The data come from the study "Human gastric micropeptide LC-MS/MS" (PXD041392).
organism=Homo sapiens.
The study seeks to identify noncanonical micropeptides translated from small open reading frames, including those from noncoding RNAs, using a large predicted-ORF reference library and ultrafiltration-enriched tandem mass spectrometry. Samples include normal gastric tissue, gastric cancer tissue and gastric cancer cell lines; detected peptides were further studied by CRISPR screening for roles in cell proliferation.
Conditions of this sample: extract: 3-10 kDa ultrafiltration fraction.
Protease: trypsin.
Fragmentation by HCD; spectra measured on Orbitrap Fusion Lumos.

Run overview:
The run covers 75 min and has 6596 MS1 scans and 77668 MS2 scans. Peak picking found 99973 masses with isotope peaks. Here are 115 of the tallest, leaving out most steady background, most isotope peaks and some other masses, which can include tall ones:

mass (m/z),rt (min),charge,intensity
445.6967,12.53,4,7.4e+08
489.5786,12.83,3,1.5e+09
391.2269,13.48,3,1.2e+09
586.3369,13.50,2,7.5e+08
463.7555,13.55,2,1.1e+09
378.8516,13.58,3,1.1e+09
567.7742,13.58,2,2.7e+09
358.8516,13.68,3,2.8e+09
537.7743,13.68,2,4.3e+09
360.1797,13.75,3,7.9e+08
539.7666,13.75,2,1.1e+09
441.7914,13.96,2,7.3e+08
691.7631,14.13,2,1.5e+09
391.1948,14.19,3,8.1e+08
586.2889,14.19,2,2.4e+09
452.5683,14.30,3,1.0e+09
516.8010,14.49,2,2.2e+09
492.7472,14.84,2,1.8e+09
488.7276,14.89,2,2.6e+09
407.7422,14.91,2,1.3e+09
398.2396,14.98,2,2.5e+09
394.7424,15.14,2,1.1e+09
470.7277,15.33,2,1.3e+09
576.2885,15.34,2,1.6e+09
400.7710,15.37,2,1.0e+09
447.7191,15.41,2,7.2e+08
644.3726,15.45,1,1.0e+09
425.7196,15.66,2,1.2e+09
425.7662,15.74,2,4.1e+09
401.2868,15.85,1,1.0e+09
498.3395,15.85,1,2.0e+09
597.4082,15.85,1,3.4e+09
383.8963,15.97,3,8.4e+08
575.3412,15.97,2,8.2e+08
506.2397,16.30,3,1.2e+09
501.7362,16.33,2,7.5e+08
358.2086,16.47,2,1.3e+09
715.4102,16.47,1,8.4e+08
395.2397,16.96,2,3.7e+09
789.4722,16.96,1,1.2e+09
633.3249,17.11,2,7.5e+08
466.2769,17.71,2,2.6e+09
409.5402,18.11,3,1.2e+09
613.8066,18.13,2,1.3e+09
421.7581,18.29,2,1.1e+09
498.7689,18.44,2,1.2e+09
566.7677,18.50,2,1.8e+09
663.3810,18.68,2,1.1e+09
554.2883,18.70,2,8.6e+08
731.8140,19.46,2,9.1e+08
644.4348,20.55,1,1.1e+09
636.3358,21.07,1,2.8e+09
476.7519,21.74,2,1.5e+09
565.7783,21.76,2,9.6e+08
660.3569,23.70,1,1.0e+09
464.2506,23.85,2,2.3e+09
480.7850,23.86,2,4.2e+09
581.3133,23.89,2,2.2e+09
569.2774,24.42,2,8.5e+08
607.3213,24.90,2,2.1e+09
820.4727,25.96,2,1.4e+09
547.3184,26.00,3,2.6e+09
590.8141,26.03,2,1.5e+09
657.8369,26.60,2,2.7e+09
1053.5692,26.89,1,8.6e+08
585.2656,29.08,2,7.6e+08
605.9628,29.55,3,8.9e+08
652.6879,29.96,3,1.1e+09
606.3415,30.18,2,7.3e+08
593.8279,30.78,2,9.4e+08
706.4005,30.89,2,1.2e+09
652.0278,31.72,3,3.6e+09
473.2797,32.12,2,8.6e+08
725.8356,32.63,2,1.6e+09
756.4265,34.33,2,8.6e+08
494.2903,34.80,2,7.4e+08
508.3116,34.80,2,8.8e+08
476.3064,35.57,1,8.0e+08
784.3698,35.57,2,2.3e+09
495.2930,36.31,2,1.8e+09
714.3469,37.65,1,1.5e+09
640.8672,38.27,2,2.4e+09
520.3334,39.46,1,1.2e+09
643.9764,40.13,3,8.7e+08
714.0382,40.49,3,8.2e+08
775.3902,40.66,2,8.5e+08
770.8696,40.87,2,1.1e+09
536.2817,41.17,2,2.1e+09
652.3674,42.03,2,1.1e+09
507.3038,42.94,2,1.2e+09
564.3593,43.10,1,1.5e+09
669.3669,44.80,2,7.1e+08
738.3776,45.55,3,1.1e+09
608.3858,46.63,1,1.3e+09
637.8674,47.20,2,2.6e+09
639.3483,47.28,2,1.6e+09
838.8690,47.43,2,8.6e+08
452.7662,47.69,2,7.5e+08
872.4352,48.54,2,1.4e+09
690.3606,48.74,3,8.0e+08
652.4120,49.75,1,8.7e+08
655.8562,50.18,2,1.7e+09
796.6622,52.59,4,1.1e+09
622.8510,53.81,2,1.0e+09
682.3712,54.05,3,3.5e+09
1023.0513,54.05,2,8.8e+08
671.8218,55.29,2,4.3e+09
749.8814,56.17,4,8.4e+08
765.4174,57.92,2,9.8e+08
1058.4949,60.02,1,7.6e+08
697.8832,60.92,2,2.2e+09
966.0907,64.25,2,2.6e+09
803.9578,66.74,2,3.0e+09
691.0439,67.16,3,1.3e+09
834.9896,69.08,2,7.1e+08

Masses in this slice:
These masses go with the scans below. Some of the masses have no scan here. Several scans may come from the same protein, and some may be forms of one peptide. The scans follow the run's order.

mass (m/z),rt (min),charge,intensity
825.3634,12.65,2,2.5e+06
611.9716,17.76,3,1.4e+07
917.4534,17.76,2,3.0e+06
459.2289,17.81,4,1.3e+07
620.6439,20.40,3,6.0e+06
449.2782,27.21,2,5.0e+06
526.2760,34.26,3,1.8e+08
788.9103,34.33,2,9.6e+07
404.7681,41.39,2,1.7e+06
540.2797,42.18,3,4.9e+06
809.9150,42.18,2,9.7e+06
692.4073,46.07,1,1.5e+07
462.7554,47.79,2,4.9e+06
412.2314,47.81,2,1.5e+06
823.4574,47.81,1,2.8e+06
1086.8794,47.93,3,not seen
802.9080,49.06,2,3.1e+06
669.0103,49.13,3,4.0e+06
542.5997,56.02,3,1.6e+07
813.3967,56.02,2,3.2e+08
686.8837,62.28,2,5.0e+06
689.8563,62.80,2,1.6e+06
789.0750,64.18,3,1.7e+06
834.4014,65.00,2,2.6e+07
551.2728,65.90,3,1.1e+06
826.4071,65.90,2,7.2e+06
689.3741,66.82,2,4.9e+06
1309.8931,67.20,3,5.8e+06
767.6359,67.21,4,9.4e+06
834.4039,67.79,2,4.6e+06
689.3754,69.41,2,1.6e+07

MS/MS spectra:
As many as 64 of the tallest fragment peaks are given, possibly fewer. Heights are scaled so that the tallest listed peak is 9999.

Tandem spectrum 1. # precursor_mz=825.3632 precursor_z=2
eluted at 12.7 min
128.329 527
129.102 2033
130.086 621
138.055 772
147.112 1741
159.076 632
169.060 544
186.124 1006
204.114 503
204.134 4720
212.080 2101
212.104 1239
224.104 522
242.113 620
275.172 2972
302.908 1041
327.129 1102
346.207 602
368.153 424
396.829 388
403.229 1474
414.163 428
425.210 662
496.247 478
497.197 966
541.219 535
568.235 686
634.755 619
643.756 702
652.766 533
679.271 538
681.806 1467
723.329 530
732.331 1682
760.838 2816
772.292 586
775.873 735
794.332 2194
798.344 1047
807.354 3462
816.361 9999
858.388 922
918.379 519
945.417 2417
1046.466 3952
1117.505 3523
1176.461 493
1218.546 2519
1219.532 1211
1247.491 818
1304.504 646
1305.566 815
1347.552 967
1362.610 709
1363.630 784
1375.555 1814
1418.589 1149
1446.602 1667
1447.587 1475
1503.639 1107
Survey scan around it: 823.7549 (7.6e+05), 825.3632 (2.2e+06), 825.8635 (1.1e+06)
Top candidate: no confident match

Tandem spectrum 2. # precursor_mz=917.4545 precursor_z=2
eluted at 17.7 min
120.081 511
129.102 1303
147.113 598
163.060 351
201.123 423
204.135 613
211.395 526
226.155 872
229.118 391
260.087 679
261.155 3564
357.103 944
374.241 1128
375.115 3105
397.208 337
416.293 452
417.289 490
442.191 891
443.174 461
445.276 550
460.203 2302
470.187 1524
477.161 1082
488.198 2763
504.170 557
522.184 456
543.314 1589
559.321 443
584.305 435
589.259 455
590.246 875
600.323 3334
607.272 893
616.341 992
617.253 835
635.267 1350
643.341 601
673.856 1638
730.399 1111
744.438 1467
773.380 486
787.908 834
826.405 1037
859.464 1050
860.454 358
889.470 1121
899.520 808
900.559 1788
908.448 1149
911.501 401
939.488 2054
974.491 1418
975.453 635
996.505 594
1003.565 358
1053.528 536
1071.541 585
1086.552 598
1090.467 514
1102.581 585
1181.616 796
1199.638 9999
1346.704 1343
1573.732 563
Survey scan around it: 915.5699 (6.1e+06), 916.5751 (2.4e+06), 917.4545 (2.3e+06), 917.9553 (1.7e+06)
Top candidate: SGDDLFPKDDKGNAIGGK
Probability: 99%
From: Aldo-keto reductase family 1 member B10 (AKR1B10, O60218)
What each peak is: y1 = 147.11; y2 = 204.14; y3 = 261.16; y4 = 374.24; y5 = 445.28; y6 = 559.32; y7 = 616.34; y8 = 744.44; y9 = 859.46; y10 = 974.49; y11 = 1102.58; y12 = 1199.64; y12(2+) = 600.32; y13 = 1346.70; y13(2+) = 673.86; y14(2+) = 730.40; y15(2+) = 787.91; b3 = 260.09; b4 = 375.12; b5 = 488.20; b6 = 635.27; b10 = 1090.47; y1-H2O = 129.10; y12-H2O = 1181.62; b4-H2O = 357.10; b5-H2O = 470.19; b6-H2O = 617.25; a5 = 460.20; a6 = 607.27; prec-H2O(2+) = 908.45; int. DL-CO = 201.12; int. PK = 226.16; int. DL = 229.12; int. PKDDK = 584.31; immonium F = 120.08

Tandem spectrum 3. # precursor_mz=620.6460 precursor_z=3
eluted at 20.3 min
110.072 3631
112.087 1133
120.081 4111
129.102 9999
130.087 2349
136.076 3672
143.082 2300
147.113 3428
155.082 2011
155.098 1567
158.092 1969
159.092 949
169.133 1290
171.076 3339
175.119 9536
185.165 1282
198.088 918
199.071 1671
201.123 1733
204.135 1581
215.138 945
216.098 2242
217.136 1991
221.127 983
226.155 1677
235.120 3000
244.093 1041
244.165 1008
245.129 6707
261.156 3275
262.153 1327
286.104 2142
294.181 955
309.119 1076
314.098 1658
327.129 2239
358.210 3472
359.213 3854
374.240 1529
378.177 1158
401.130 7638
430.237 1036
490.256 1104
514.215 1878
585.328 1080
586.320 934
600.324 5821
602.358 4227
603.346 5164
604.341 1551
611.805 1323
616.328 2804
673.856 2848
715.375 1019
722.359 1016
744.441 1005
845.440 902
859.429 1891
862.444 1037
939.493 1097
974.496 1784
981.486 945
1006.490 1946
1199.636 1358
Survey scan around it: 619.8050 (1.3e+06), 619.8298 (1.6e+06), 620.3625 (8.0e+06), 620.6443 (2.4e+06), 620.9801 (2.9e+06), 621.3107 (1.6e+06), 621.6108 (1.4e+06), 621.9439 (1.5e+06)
Compared with scan 2, this peptide measures about 26.02 Da heavier. Recurring here: scan 2's y2, y3, y4, y8, y10, y12, y12(2+) and y13(2+). Moved by the same mass: that scan's b3 to 286.10, b4 to 401.13, b5 to 514.22.
Top candidate: [Delta:H(2)C(2)]-SGDDLFPKDDKGNAIGGK
Probability: 85%
From: Aldo-keto reductase family 1 member B10 (AKR1B10, O60218)
What each peak is: y1 = 147.11; y2 = 204.14; y3 = 261.16; y4 = 374.24; y8 = 744.44; y9(2+) = 430.24; y10 = 974.50; y12 = 1199.64; y12(2+) = 600.32; y13(2+) = 673.86; b2 = 171.08; b3 = 286.10; b4 = 401.13; b5 = 514.22; y1-H2O = 129.10; y1-NH3 = 130.09; a2 = 143.08; immonium F = 120.08

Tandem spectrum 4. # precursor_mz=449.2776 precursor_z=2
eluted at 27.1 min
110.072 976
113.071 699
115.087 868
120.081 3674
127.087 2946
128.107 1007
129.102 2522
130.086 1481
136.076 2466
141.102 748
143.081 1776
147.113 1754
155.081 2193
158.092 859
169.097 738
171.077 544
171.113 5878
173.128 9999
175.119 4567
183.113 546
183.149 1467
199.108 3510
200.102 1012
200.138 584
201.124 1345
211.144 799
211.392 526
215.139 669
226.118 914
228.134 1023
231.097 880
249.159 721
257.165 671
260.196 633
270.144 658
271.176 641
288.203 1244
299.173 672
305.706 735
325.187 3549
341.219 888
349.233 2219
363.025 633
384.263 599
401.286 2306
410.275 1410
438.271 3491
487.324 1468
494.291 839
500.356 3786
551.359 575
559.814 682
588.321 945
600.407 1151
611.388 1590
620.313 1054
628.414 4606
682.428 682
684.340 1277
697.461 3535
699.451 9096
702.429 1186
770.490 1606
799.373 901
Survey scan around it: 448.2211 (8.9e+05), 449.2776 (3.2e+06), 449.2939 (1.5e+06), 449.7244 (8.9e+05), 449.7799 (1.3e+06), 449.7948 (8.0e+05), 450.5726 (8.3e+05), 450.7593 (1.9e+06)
Top candidate: [Delta:H(2)C(2)]-TAAQVLIR
Probability: 85%
From: Aldo-keto reductase family 1 member B10 (AKR1B10, O60218)
What each peak is: y1 = 175.12; y2 = 288.20; y3 = 401.29; y4 = 500.36; y5 = 628.41; y6 = 699.45; y7 = 770.49; b2 = 199.11; b3 = 270.14; y1-NH3 = 158.09; y2-NH3 = 271.18; y3-NH3 = 384.26; y5-NH3 = 611.39; y6-NH3 = 682.43; a2 = 171.11; int. AQV = 299.17; int. QVL = 341.22

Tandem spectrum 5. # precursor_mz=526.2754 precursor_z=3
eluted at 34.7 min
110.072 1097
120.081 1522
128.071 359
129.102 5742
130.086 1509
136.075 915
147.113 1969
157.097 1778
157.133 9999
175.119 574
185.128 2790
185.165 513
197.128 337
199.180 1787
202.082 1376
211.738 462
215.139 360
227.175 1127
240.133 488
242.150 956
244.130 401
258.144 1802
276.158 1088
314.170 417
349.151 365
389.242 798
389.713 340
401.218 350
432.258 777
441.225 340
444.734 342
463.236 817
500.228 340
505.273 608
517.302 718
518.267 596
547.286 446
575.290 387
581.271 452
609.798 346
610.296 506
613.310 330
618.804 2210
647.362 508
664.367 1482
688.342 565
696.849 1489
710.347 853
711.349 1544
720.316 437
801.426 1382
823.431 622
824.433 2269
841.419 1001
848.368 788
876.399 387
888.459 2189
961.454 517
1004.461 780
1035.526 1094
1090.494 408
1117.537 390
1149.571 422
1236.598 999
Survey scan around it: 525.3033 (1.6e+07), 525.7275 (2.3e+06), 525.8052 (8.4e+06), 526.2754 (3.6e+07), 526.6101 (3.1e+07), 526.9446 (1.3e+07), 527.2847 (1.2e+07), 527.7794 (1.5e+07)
Top candidate: ALGVSNFSHFQIEK
Probability: 99%
From: Aldo-keto reductase family 1 member B10 (AKR1B10, O60218)
What each peak is: y1 = 147.11; y2 = 276.16; y3 = 389.24; y4 = 517.30; y5 = 664.37; y6 = 801.43; y6(2+) = 401.22; y7 = 888.46; y7(2+) = 444.73; y8 = 1035.53; y8(2+) = 518.27; y9 = 1149.57; y9(2+) = 575.29; y10 = 1236.60; y10(2+) = 618.80; y12(2+) = 696.85; b2 = 185.13; b3 = 242.15; y1-H2O = 129.10; y1-NH3 = 130.09; y2-H2O = 258.14; y10-H2O(2+) = 609.80; y10-NH3(2+) = 610.30; y12-NH3(2+) = 688.34; a2 = 157.13; int. GV = 157.10; int. SN = 202.08; int. GVS = 244.13; int. SNF = 349.15; int. SHFQ = 500.23; immonium H = 110.07; immonium F = 120.08

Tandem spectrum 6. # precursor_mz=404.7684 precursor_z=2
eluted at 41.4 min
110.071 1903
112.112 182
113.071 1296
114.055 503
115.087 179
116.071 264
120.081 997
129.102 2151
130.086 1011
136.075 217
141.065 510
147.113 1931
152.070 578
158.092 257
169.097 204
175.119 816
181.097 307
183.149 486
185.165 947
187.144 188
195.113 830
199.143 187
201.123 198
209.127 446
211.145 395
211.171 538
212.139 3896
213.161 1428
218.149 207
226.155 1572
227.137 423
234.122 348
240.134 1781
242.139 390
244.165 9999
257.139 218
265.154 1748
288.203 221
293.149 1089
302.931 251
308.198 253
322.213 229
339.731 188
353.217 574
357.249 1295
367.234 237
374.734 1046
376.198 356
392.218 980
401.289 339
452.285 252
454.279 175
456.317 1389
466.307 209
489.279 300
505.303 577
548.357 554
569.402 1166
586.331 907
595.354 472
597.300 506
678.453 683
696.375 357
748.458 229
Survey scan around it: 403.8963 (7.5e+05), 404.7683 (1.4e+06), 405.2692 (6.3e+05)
Top candidate: [Delta:H(2)C(2)]-NVIVIPK
Probability: 90%
From: Aldo-keto reductase family 1 member B10 (AKR1B10, O60218)
What each peak is: y1 = 147.11; y2 = 244.17; y3 = 357.25; y4 = 456.32; y5 = 569.40; b1 = 141.07; b2 = 240.13; b3 = 353.22; b4 = 452.29; y1-H2O = 129.10; y1-NH3 = 130.09; y2-H2O = 226.16; y2-NH3 = 227.14; a1 = 113.07; a2 = 212.14; int. IP-CO = 183.15; int. VI-CO = 185.17; int. IP = 211.15; int. VI = 213.16

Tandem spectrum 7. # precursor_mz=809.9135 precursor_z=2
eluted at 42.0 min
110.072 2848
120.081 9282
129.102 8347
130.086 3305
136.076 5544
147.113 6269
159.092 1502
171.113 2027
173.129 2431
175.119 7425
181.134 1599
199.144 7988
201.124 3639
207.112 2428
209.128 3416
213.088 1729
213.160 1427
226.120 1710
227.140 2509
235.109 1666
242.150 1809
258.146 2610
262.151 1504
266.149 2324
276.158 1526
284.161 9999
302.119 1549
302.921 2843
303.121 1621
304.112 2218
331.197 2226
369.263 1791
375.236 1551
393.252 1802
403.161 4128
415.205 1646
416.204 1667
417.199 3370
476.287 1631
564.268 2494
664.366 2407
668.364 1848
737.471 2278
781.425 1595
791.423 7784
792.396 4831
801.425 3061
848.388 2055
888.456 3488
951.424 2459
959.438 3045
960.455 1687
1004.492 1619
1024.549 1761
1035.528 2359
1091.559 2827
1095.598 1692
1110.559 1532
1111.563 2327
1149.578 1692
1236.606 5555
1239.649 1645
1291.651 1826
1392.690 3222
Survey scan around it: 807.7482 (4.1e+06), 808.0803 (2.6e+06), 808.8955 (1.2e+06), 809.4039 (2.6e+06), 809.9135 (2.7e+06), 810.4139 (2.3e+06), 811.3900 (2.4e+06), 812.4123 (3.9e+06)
Relative to scan 5, this peptide measures about 42.01 Da heavier. The peaks in common include that scan's y1, y2, y5, y6, y7, y8, y9 and y10. Moved by the same mass: scan 5's b2 to 227.14, b3 to 284.16.
Top candidate: [Acetyl]-ALGVSNFSHFQIEK
Probability: 85%
From: Aldo-keto reductase family 1 member B10 (AKR1B10, O60218)
What each peak is: y1 = 147.11; y2 = 276.16; y5 = 664.37; y6 = 801.43; y7 = 888.46; y8 = 1035.53; y9 = 1149.58; y10 = 1236.61; y12 = 1392.69; b2 = 227.14; b3 = 284.16; y1-H2O = 129.10; y1-NH3 = 130.09; y2-H2O = 258.15; b2-H2O = 209.13; b3-H2O = 266.15; a2 = 199.14; immonium H = 110.07; immonium F = 120.08

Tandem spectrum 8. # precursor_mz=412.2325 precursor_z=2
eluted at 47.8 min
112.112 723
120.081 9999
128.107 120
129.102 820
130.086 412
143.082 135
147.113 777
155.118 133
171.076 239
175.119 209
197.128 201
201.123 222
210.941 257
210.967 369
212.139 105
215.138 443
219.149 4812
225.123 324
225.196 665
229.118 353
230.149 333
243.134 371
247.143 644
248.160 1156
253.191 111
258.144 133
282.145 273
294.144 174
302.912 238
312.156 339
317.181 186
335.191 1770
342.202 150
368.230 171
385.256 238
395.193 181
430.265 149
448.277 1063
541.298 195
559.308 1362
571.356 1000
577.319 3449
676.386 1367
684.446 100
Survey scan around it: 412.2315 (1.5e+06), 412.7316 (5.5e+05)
Top candidate: FVELSTK
Probability: 99%
From: Aldo-keto reductase family 1 member B10 (AKR1B10, O60218) (or a close relative)
What each peak is: y1 = 147.11; y2 = 248.16; y3 = 335.19; y4 = 448.28; y5 = 577.32; y6 = 676.39; b2 = 247.14; y1-H2O = 129.10; y1-NH3 = 130.09; y2-H2O = 230.15; y3-H2O = 317.18; y4-H2O = 430.27; y5-H2O = 559.31; a2 = 219.15; int. LS = 201.12; int. EL-CO = 215.14; int. EL-H2O = 225.12; int. VE = 229.12; int. EL = 243.13; int. VEL = 342.20; immonium F = 120.08

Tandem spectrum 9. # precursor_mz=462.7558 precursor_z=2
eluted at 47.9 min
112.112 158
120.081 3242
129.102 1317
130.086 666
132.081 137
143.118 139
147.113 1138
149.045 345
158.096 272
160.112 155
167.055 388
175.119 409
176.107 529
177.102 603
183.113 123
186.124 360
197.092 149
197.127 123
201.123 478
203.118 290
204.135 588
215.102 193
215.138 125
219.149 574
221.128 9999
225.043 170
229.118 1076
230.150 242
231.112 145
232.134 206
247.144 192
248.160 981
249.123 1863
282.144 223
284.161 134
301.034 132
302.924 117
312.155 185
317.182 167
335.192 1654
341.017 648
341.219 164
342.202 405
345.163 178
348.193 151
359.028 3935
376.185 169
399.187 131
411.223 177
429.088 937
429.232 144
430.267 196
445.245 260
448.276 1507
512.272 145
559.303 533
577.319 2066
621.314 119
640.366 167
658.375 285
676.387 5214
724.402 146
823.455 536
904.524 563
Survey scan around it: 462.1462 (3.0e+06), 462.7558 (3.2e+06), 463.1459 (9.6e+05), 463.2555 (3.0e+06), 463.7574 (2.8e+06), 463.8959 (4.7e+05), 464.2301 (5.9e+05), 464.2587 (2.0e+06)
Against scan 8, this peptide measures about 101.05 Da heavier. The two peak together, so the shorter may have broken off the longer in the ion source. Shared peaks include scan 8's y1, y2, y3, y4, y5 and y6. Moved by the same mass: scan 8's b2 to 348.19 (b3 here).
Top candidate: TFVELSTK
Probability: 99%
From: Aldo-keto reductase family 1 member B10 (AKR1B10, O60218) (or a close relative)
What each peak is: y1 = 147.11; y2 = 248.16; y3 = 335.19; y4 = 448.28; y5 = 577.32; y6 = 676.39; y7 = 823.46; b2 = 249.12; b3 = 348.19; y1-H2O = 129.10; y1-NH3 = 130.09; y2-H2O = 230.15; y3-H2O = 317.18; y4-H2O = 430.27; y5-H2O = 559.30; y6-H2O = 658.38; b2-H2O = 231.11; a2 = 221.13; int. LS-H2O = 183.11; int. LS = 201.12; int. FV-CO = 219.15; int. VE = 229.12; int. FV = 247.14; int. VEL = 342.20; int. FVE = 376.19; int. VELS = 429.23; immonium F = 120.08

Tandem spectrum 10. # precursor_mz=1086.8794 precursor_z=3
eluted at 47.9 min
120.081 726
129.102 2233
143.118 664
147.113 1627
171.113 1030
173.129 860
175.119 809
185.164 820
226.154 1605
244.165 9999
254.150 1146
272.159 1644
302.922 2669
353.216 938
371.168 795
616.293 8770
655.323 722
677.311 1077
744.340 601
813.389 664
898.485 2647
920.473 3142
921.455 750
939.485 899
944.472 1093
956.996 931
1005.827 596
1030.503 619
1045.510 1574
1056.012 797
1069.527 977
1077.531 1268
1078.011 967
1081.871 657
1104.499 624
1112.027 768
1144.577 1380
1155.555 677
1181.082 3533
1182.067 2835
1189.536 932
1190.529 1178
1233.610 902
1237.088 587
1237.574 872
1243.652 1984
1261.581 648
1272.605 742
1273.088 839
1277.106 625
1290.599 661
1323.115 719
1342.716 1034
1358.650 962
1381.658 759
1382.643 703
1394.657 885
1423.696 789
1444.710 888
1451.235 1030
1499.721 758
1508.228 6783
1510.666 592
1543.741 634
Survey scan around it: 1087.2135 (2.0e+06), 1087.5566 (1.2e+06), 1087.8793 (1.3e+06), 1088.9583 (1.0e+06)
Top candidate: GITVTAYSPLGSPDRPWAKPEDPSLLEDPK with a sodium ion in place of a proton (+21.982 Da) (unlocalised)
Probability: 40%
From: Aldo-keto reductase family 1 member B10 (AKR1B10, O60218) (or a close relative), if the peptide is right
What each peak is: y1 = 147.11; y2 = 244.17; y8 = 898.49; y16(2+) = 939.49; y22(2+) = 1233.61; y24(2+) = 1358.65; y26(2+) = 1444.71; b2 = 171.11; b3 = 272.16; b14 = 1381.66; b22(2+) = 1181.08; b28(2+) = 1508.23; y1-H2O = 129.10; y2-H2O = 226.15; b3-H2O = 254.15; b4-H2O = 353.22; b28-NH3(2+) = 1499.72; a2 = 143.12

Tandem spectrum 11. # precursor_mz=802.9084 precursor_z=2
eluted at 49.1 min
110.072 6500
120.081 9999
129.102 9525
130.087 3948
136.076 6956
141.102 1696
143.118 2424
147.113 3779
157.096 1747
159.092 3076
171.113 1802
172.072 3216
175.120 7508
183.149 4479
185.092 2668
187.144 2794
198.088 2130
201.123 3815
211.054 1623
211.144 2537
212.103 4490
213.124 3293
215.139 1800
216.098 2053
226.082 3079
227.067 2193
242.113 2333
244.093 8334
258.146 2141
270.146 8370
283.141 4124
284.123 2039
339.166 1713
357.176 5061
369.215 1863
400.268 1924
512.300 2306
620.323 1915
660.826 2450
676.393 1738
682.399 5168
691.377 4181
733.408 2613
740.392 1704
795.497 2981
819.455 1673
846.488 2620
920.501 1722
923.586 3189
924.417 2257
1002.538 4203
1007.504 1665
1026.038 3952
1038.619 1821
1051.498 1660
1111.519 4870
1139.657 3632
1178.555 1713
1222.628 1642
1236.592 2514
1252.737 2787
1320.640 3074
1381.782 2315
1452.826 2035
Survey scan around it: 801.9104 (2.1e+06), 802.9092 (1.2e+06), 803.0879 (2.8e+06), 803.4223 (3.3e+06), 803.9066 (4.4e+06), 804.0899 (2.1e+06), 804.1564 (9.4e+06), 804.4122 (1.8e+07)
Top candidate: [Formyl]-ALGVSNFSHFQIEK
Probability: 40%
From: Aldo-keto reductase family 1 member B10 (AKR1B10, O60218), if the peptide is right
What each peak is: y1 = 147.11; y10 = 1236.59; b2 = 213.12; b3 = 270.15; b4 = 369.22; y1-H2O = 129.10; y1-NH3 = 130.09; y2-H2O = 258.15; b9-NH3 = 924.42; immonium H = 110.07; immonium F = 120.08

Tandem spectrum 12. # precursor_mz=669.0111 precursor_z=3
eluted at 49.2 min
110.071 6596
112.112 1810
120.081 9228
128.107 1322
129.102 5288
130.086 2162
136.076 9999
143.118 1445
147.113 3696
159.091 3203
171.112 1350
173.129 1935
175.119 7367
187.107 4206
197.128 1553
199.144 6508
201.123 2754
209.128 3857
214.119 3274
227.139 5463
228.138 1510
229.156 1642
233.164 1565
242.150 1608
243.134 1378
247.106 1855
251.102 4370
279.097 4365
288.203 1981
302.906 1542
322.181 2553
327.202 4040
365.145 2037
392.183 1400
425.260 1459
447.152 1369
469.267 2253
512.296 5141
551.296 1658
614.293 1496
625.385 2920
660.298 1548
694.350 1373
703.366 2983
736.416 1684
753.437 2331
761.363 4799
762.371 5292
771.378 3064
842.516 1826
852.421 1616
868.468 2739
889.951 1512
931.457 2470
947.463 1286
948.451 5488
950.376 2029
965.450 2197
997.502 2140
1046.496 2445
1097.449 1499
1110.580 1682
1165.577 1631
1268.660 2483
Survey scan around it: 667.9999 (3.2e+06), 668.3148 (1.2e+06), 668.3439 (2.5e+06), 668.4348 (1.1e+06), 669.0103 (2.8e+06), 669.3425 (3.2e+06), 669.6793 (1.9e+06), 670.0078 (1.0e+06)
Top candidate: [Delta:H(2)C(2)]-ISIEMHGTLEDQLSHLR
Probability: 90%
From: Alpha-actinin-1 (ACTN1, P12814)
What each peak is: y1 = 175.12; y2 = 288.20; y3 = 425.26; y4 = 512.30; y5 = 625.39; y6 = 753.44; y7 = 868.47; y8 = 997.50; y9 = 1110.58; y11 = 1268.66; y12(2+) = 703.37; y15(2+) = 889.95; b2 = 227.14; b4 = 469.27; y6-NH3 = 736.42; y12-H2O(2+) = 694.35; b2-H2O = 209.13; a1 = 112.11; a2 = 199.14; immonium H = 110.07

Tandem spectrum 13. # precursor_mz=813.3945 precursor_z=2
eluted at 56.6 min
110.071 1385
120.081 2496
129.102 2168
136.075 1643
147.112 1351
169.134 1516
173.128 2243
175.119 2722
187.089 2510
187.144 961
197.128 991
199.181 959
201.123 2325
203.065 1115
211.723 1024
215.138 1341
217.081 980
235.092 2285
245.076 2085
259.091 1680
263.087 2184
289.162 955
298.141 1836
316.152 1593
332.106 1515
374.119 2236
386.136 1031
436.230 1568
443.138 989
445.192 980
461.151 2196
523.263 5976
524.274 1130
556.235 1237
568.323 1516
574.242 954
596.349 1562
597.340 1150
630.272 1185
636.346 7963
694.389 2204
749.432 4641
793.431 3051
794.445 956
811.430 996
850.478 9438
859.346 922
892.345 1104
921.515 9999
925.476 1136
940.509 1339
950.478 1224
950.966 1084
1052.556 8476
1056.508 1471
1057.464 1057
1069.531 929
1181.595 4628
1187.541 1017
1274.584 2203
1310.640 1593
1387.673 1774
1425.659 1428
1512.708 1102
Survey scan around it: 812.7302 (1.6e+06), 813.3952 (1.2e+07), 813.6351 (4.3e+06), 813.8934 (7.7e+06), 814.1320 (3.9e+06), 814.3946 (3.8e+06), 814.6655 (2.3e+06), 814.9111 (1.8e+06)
Top candidate: LSDEEMATILSFNR
Probability: 99%
From: Aldo-keto reductase family 1 member B10 (AKR1B10, O60218) (or a close relative)
What each peak is: y1 = 175.12; y2 = 289.16; y3 = 436.23; y4 = 523.26; y5 = 636.35; y6 = 749.43; y7 = 850.48; y8 = 921.52; y9 = 1052.56; y10 = 1181.60; y11 = 1310.64; y12 = 1425.66; y13 = 1512.71; b2 = 201.12; b3 = 316.15; b4 = 445.19; b5 = 574.24; b3-H2O = 298.14; b8-H2O = 859.35; a2 = 173.13; int. TI-CO = 187.14; int. TI-H2O = 197.13; int. SD = 203.07; int. TI = 215.14; int. DE-CO = 217.08; int. DE = 245.08; int. EE = 259.09; int. SDE = 332.11; int. DEE = 374.12; int. SDEE = 461.15; immonium F = 120.08

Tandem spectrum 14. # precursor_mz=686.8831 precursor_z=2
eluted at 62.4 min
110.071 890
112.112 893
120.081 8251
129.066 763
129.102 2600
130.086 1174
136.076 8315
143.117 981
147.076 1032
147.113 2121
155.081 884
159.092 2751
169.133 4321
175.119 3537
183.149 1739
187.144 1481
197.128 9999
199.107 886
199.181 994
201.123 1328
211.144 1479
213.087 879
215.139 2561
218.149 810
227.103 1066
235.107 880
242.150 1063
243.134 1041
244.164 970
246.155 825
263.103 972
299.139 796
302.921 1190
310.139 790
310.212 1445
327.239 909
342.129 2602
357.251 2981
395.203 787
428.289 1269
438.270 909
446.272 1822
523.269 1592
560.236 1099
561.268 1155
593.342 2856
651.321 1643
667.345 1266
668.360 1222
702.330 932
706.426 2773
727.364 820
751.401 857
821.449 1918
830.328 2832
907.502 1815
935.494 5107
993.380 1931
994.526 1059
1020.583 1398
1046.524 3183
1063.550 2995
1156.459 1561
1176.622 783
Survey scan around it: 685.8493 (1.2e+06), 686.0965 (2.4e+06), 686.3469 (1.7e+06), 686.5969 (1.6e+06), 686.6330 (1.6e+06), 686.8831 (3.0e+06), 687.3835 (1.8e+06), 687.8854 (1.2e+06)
Top candidate: [Delta:H(2)C(2)]-LGLQNDLFSLAR
Probability: 90%
From: Puromycin-sensitive aminopeptidase (NPEPPS, P55786)
What each peak is: y1 = 175.12; y2 = 246.16; y4 = 446.27; y5 = 593.34; y6 = 706.43; y7 = 821.45; y8 = 935.49; y9 = 1063.55; b2 = 197.13; b3 = 310.21; b4 = 438.27; b6 = 667.35; y9-NH3 = 1046.52; y9-H2O(2+) = 523.27; a1 = 112.11; a2 = 169.13; int. SL = 201.12; int. FS = 235.11; int. LQ = 242.15; immonium F = 120.08

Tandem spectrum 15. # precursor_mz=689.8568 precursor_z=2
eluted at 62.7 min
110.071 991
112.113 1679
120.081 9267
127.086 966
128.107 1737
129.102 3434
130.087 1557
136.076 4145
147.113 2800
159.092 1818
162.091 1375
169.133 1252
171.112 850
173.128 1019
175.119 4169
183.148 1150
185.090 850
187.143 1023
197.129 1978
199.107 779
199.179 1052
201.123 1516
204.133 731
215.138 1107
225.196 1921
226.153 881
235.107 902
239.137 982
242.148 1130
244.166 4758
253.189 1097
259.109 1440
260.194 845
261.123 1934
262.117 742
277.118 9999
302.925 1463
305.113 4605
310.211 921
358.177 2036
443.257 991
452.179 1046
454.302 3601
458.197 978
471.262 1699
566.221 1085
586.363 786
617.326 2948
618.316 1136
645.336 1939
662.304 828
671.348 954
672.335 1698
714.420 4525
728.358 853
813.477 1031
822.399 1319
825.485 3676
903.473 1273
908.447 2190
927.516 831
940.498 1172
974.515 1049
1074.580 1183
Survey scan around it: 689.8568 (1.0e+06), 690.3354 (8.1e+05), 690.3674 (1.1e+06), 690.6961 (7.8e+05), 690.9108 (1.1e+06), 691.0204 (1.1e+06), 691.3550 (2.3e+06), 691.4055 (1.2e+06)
Top candidate: [Delta:H(2)C(2)]-DYFNVPYPLPK
Probability: 85%
From: Puromycin-sensitive aminopeptidase (NPEPPS, P55786) (or a close relative)
What each peak is: y1 = 147.11; y2 = 244.17; y4 = 454.30; y6 = 714.42; y7 = 813.48; y8 = 927.52; y9 = 1074.58; b2 = 305.11; b3 = 452.18; b4 = 566.22; y1-H2O = 129.10; y1-NH3 = 130.09; y2-H2O = 226.15; a2 = 277.12; int. VP-CO = 169.13; int. VP = 197.13; int. PY = 261.12; int. FN = 262.12; int. PYP = 358.18; immonium F = 120.08; immonium Y = 136.08

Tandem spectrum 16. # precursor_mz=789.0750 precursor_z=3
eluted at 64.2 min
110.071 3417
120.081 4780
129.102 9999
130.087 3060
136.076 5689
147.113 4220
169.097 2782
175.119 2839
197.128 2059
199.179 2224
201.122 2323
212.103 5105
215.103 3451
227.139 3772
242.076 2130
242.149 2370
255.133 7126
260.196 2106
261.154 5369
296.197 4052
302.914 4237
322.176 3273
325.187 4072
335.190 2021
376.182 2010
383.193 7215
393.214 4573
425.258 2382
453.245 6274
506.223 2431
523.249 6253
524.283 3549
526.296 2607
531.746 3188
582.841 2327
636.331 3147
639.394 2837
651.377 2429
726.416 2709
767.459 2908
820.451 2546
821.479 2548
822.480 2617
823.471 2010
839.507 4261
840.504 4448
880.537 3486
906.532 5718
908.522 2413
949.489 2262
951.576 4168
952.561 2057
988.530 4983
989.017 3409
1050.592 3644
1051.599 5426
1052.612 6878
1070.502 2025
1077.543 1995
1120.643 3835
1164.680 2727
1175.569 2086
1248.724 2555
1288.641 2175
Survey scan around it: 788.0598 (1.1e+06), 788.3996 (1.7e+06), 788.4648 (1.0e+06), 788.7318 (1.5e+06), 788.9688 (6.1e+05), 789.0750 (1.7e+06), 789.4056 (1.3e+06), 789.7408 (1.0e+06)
Top candidate: [Delta:H(2)C(2)]-IDQLEGDHQLIQEALIFDNK
Probability: 90%
From: Alpha-actinin-1 (ACTN1, P12814)
What each peak is: y1 = 147.11; y2 = 261.15; y3 = 376.18; y4 = 523.25; y5 = 636.33; y7 = 820.45; y8 = 949.49; y9 = 1077.54; b2 = 255.13; b3 = 383.19; b9(2+) = 531.75; b10 = 1175.57; b11 = 1288.64; y1-H2O = 129.10; y1-NH3 = 130.09; y4-NH3 = 506.22; a2 = 227.14; immonium H = 110.07; immonium F = 120.08

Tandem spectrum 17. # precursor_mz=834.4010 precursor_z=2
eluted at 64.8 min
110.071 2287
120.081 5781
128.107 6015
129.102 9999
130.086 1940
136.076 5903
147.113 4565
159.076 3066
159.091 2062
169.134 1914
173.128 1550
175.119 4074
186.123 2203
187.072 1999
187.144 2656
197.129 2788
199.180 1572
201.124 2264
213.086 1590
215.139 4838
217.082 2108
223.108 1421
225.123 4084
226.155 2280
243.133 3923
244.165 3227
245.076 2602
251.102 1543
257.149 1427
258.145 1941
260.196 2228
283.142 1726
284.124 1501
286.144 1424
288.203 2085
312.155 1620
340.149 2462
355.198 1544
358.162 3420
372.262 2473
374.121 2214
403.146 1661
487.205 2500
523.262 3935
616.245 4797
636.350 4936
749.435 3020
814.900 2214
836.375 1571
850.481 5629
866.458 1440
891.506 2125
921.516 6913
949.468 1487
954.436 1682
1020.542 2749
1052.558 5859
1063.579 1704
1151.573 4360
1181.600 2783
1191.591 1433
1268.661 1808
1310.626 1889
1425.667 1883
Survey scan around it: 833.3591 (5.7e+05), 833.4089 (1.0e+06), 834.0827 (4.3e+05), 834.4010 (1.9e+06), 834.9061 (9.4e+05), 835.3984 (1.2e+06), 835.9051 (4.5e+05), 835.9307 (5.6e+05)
Relative to scan 13, this peptide measures about 42.01 Da heavier. Shared peaks include that scan's y5, y6, y7, y8, y9, y10, y11 and y12. Moved by the same mass: scan 13's b2 to 243.13, b3 to 358.16, b4 to 487.21, b5 to 616.25.
Top candidate: [Acetyl]-LSDEEMATILSFNR
Probability: 85%
From: Aldo-keto reductase family 1 member B10 (AKR1B10, O60218) (or a close relative)
What each peak is: y1 = 175.12; y4 = 523.26; y5 = 636.35; y6 = 749.44; y7 = 850.48; y8 = 921.52; y9 = 1052.56; y10 = 1181.60; y11 = 1310.63; y12 = 1425.67; b2 = 243.13; b3 = 358.16; b4 = 487.21; b5 = 616.25; b2-H2O = 225.12; b3-H2O = 340.15; a1 = 128.11; a2 = 215.14; int. LS-CO = 173.13; int. LS = 201.12; int. DE-CO = 217.08; int. DE = 245.08; int. DEE = 374.12; immonium F = 120.08

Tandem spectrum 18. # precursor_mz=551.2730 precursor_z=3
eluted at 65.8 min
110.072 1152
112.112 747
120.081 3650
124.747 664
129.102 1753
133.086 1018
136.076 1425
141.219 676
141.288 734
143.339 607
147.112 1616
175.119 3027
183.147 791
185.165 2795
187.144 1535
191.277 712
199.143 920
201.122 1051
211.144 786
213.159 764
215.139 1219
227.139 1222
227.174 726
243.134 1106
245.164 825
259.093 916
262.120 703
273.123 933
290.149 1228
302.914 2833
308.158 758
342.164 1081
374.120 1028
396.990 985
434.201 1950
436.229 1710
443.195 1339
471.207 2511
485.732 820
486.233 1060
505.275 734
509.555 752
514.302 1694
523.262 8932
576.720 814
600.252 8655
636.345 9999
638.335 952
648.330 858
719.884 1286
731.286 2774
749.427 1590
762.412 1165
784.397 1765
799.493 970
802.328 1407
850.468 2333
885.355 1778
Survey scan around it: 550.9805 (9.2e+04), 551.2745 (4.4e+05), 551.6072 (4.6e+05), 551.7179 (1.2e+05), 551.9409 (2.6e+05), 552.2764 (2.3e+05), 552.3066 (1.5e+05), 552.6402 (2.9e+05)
Relative to scan 13, the neutral mass is about 26.02 Da heavier. The peaks in common include that scan's y1, y3, y4, y5, y6 and y7. Shifted by that mass: that scan's b2 to 227.14, b4 to 471.21, b5 to 600.25.
Top candidate: [Delta:H(2)C(2)]-LSDEEMATILSFNR
Probability: 90%
From: Aldo-keto reductase family 1 member B10 (AKR1B10, O60218) (or a close relative)
What each peak is: y1 = 175.12; y3 = 436.23; y4 = 523.26; y5 = 636.35; y6 = 749.43; y7 = 850.47; b2 = 227.14; b3 = 342.16; b4 = 471.21; b5 = 600.25; b6 = 731.29; b7 = 802.33; b8-H2O = 885.36; a1 = 112.11; a2 = 199.14; int. TI-CO = 187.14; int. LS = 201.12; int. TI = 215.14; int. IL = 227.17; int. EE = 259.09; int. FN = 262.12; int. DEE = 374.12; immonium F = 120.08

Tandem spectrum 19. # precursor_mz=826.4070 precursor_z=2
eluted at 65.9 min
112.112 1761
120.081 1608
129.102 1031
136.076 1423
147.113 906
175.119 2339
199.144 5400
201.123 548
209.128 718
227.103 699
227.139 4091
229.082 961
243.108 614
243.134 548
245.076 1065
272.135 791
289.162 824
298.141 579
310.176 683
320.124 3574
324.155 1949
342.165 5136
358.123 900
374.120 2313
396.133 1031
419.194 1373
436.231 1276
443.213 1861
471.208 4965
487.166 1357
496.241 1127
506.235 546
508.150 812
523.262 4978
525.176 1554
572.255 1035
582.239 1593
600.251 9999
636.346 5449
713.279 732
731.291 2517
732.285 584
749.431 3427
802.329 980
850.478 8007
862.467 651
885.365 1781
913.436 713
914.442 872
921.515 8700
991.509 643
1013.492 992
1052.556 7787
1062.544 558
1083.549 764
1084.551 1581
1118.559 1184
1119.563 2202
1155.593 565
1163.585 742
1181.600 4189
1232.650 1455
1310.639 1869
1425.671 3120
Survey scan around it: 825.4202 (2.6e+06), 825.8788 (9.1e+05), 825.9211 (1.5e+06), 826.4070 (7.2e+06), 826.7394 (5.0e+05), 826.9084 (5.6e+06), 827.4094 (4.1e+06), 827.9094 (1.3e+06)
The same neutral mass as scan 18, in a different charge state and at about the same time. Recurring here: scan 18's b6, b7, y1, y3, y4, y5, y6 and y7.
Top candidate: [Delta:H(2)C(2)]-LSDEEMATILSFNR
Probability: 85%
From: Aldo-keto reductase family 1 member B10 (AKR1B10, O60218) (or a close relative)
What each peak is: y1 = 175.12; y2 = 289.16; y3 = 436.23; y4 = 523.26; y5 = 636.35; y6 = 749.43; y7 = 850.48; y8 = 921.52; y9 = 1052.56; y10 = 1181.60; y11 = 1310.64; y12 = 1425.67; b2 = 227.14; b3 = 342.17; b4 = 471.21; b5 = 600.25; b6 = 731.29; b7 = 802.33; y2-NH3 = 272.14; y4-NH3 = 506.24; y10-H2O = 1163.59; b2-H2O = 209.13; b3-H2O = 324.16; b5-H2O = 582.24; b6-H2O = 713.28; b8-H2O = 885.37; a1 = 112.11; a2 = 199.14; a4 = 443.21; a5 = 572.26; int. LS = 201.12; int. DE = 245.08; int. DEE = 374.12; immonium F = 120.08

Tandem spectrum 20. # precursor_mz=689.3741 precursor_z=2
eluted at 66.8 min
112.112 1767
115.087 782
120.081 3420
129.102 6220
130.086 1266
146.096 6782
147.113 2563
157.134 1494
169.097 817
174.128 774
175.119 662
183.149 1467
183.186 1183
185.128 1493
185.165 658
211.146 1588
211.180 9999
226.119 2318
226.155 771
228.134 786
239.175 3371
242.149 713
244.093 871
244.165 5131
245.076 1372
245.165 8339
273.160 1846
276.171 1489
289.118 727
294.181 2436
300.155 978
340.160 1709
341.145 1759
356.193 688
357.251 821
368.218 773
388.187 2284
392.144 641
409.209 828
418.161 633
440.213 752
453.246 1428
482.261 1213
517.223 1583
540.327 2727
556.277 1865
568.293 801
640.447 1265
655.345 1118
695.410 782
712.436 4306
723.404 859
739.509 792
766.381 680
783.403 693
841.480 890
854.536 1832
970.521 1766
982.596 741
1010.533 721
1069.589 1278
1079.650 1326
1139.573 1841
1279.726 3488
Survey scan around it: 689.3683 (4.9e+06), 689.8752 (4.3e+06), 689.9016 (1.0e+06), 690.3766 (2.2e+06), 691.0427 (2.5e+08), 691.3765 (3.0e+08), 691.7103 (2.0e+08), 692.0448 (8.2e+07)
Top candidate: [Delta:H(2)C(2)]-IVENIQVFDFK
Probability: 90%
From: Aldo-keto reductase family 1 member B10 (AKR1B10, O60218) (or a close relative)
What each peak is: y1 = 147.11; y2 = 294.18; y3 = 409.21; y4 = 556.28; y5 = 655.35; y6 = 783.40; y8 = 1010.53; y9 = 1139.57; b2 = 239.18; b3 = 368.22; b4 = 482.26; b6 = 723.40; y1-H2O = 129.10; y1-NH3 = 130.09; y2-H2O = 276.17; y6-NH3 = 766.38; a1 = 112.11; a2 = 211.18; a6 = 695.41; int. NIQ = 356.19; immonium F = 120.08

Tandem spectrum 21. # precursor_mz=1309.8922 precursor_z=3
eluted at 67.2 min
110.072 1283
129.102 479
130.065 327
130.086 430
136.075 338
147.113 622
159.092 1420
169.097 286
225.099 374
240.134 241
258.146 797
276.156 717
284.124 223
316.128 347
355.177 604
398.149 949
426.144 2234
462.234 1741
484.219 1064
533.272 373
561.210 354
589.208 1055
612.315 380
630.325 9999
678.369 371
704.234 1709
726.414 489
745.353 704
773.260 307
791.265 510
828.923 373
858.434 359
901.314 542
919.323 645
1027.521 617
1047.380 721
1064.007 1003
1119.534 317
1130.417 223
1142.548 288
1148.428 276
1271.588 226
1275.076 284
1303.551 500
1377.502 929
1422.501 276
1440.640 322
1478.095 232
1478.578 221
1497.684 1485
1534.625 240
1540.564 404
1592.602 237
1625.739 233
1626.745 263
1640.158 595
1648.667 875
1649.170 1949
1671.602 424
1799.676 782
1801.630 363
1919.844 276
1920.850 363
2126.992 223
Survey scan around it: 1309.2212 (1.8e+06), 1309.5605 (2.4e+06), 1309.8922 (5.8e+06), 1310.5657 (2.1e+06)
Top candidate: M[Oxidation]DHYDS[Formyl]QQTNDYMQPEEDWDRDLLLDPAWEK
Probability: 20%
Could also be: M[Oxidation]DHYDSQQT[Formyl]NDYMQPEEDWDRDLLLDPAWEK - 10%; [Formyl]-M[Oxidation]DHYDSQQTNDYMQPEEDWDRDLLLDPAWEK - 10%
Positional isomers that this scan does not fully resolve.
From: Alpha-actinin-1 (ACTN1, P12814), if the peptide is right
What each peak is (top candidate): y1 = 147.11; y2 = 276.16; y3 = 462.23; y4 = 533.27; y5 = 630.33; y6 = 745.35; y7 = 858.43; y11(2+) = 678.37; y13(2+) = 828.92; y17 = 2126.99; y17(2+) = 1064.01; y20(2+) = 1275.08; b14 = 1801.63; b14(2+) = 901.31; y1-H2O = 129.10; y1-NH3 = 130.09; y2-H2O = 258.15; y5-H2O = 612.32; y18-NH3(2+) = 1119.53; int. PA = 169.10; int. DPA = 284.12; int. WE = 316.13; int. PAW = 355.18; int. PAWE = 484.22; immonium H = 110.07; immonium Y = 136.08; immonium W = 159.09

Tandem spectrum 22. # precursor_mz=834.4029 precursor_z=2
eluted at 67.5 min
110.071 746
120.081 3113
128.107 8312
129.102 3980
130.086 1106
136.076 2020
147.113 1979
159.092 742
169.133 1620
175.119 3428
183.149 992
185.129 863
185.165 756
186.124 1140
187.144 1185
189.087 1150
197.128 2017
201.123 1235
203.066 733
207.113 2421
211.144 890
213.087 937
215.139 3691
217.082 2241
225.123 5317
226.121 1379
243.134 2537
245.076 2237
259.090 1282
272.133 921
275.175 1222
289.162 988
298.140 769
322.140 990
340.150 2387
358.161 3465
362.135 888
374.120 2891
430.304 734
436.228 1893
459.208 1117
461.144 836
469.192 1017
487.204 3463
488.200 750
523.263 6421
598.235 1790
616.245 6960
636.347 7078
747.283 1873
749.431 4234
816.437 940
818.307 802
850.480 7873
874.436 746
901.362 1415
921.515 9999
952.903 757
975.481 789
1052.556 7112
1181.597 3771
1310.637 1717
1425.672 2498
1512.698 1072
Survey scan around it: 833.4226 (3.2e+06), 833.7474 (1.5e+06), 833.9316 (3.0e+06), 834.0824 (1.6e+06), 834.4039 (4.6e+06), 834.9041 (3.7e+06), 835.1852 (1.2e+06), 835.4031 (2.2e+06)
Same precursor as scan 17, but 3 min later. Recurring here: scan 17's y5, y6, y7, y8, y9, y10, y11 and y12.
Top candidate: [Acetyl]-LSDEEMATILSFNR
Probability: 85%
From: Aldo-keto reductase family 1 member B10 (AKR1B10, O60218) (or a close relative)
What each peak is: y1 = 175.12; y2 = 289.16; y3 = 436.23; y4 = 523.26; y5 = 636.35; y6 = 749.43; y7 = 850.48; y8 = 921.52; y9 = 1052.56; y10 = 1181.60; y11 = 1310.64; y12 = 1425.67; y13 = 1512.70; b2 = 243.13; b3 = 358.16; b4 = 487.20; b5 = 616.25; b6 = 747.28; y2-NH3 = 272.13; b2-H2O = 225.12; b3-H2O = 340.15; b4-H2O = 469.19; b5-H2O = 598.24; b8-H2O = 901.36; a1 = 128.11; a2 = 215.14; a4 = 459.21; int. LS = 201.12; int. SD = 203.07; int. DE-CO = 217.08; int. DE = 245.08; int. EE = 259.09; int. DEE = 374.12; immonium F = 120.08

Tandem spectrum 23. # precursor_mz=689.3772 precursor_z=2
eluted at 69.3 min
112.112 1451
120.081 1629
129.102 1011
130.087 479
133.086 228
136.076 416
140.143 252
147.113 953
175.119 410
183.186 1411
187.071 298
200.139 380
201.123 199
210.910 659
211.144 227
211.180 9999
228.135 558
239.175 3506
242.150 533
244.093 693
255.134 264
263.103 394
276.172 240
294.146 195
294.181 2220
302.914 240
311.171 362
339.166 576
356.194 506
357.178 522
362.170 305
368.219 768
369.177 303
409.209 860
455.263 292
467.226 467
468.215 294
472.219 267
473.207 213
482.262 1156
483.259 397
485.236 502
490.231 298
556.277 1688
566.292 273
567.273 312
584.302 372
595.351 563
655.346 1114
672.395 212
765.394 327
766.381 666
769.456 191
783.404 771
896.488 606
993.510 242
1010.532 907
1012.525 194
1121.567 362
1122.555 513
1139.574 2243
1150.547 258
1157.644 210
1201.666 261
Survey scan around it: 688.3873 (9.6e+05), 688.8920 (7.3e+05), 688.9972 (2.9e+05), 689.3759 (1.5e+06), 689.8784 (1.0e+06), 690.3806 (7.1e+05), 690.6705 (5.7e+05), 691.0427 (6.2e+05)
The same precursor as scan 20, but 3 min later. Shared peaks include that scan's y1, y2, y3, y4, y5, y6, y8 and y9.
Top candidate: [Delta:H(2)C(2)]-IVENIQVFDFK
Probability: 80%
From: Aldo-keto reductase family 1 member B10 (AKR1B10, O60218) (or a close relative), if the peptide is right
What each peak is: y1 = 147.11; y2 = 294.18; y3 = 409.21; y4 = 556.28; y5 = 655.35; y6 = 783.40; y7 = 896.49; y8 = 1010.53; y9 = 1139.57; b2 = 239.18; b3 = 368.22; b4 = 482.26; b5 = 595.35; y1-H2O = 129.10; y1-NH3 = 130.09; y2-H2O = 276.17; y6-H2O = 765.39; y6-NH3 = 766.38; y8-NH3 = 993.51; y9-H2O = 1121.57; y9-NH3 = 1122.56; a1 = 112.11; a2 = 211.18; int. NI-CO = 200.14; int. NI = 228.14; int. IQ = 242.15; int. EN = 244.09; int. FD = 263.10; int. ENI-H2O = 339.17; int. NIQ = 356.19; int. ENI = 357.18; int. VFD = 362.17; int. NIQV = 455.26; int. ENIQ = 485.24; int. QVFD = 490.23; immonium F = 120.08

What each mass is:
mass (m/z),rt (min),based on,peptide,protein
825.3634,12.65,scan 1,no label,-
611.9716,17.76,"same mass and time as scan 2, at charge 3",SGDDLFPKDDKGNAIGGK,AKR1B10
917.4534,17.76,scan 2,SGDDLFPKDDKGNAIGGK,AKR1B10
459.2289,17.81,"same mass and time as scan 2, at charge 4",SGDDLFPKDDKGNAIGGK,AKR1B10
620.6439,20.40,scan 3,[Delta:H(2)C(2)]-SGDDLFPKDDKGNAIGGK,AKR1B10
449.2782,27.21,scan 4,[Delta:H(2)C(2)]-TAAQVLIR,AKR1B10
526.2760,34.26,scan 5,ALGVSNFSHFQIEK,AKR1B10
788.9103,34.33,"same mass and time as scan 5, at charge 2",ALGVSNFSHFQIEK,AKR1B10
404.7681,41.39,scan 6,[Delta:H(2)C(2)]-NVIVIPK,AKR1B10
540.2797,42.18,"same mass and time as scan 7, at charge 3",[Acetyl]-ALGVSNFSHFQIEK,AKR1B10
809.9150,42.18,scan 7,[Acetyl]-ALGVSNFSHFQIEK,AKR1B10
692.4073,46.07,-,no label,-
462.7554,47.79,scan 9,TFVELSTK,AKR1B10 (or a close relative)
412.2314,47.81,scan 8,FVELSTK,AKR1B10 (or a close relative)
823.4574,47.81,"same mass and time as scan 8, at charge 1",FVELSTK,AKR1B10 (or a close relative)
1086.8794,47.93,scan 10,GITVTAYSPLGSPDRPWAKPEDPSLLEDPK + a sodium ion in place of a proton (+21.982 Da) (site open) (only a guess),"AKR1B10 (or a close relative), if the peptide is right"
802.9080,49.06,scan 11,[Formyl]-ALGVSNFSHFQIEK (only a guess),"AKR1B10, if the peptide is right"
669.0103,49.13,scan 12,[Delta:H(2)C(2)]-ISIEMHGTLEDQLSHLR,ACTN1
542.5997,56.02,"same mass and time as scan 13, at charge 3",LSDEEMATILSFNR,AKR1B10 (or a close relative)
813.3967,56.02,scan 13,LSDEEMATILSFNR,AKR1B10 (or a close relative)
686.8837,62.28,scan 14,[Delta:H(2)C(2)]-LGLQNDLFSLAR,NPEPPS
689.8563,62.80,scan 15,[Delta:H(2)C(2)]-DYFNVPYPLPK,NPEPPS (or a close relative)
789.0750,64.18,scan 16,[Delta:H(2)C(2)]-IDQLEGDHQLIQEALIFDNK,ACTN1
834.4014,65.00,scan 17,[Acetyl]-LSDEEMATILSFNR,AKR1B10 (or a close relative)
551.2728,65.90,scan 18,[Delta:H(2)C(2)]-LSDEEMATILSFNR,AKR1B10 (or a close relative)
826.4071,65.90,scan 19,[Delta:H(2)C(2)]-LSDEEMATILSFNR,AKR1B10 (or a close relative)
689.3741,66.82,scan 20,[Delta:H(2)C(2)]-IVENIQVFDFK,AKR1B10 (or a close relative)
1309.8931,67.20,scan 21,M[Oxidation]DHYDS[Formyl]QQTNDYMQPEEDWDRDLLLDPAWEK (only a guess),"ACTN1, if the peptide is right"
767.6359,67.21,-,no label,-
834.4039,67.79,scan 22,[Acetyl]-LSDEEMATILSFNR,AKR1B10 (or a close relative)
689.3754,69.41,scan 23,[Delta:H(2)C(2)]-IVENIQVFDFK (uncertain),"AKR1B10 (or a close relative), if the peptide is right"

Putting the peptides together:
- Scans 2, 3, 4, 5, 6, 7, 8, 9, 13, 17, 18, 19, 20 and 22: 8 peptides of Aldo-keto reductase family 1 member B10 (AKR1B10, O60218). These scans cover residues 3-10, 118-135, 156-169, 244-251, 257-263 and 270-294 of its 316 residues. 4 of the peptides could also come from a close relative. Scans 10, 11 and 23 may belong here too.
- Scans 12 and 16: 2 peptides of Alpha-actinin-1 (ACTN1, P12814). These scans cover residues 656-672 and 685-704 of its 892 residues. Scan 21 may belong here too.
- Scans 14 and 15: 2 peptides of Puromycin-sensitive aminopeptidase (NPEPPS, P55786). These scans cover residues 294-304 and 616-627 of its 919 residues. 1 of the peptides could also come from a close relative.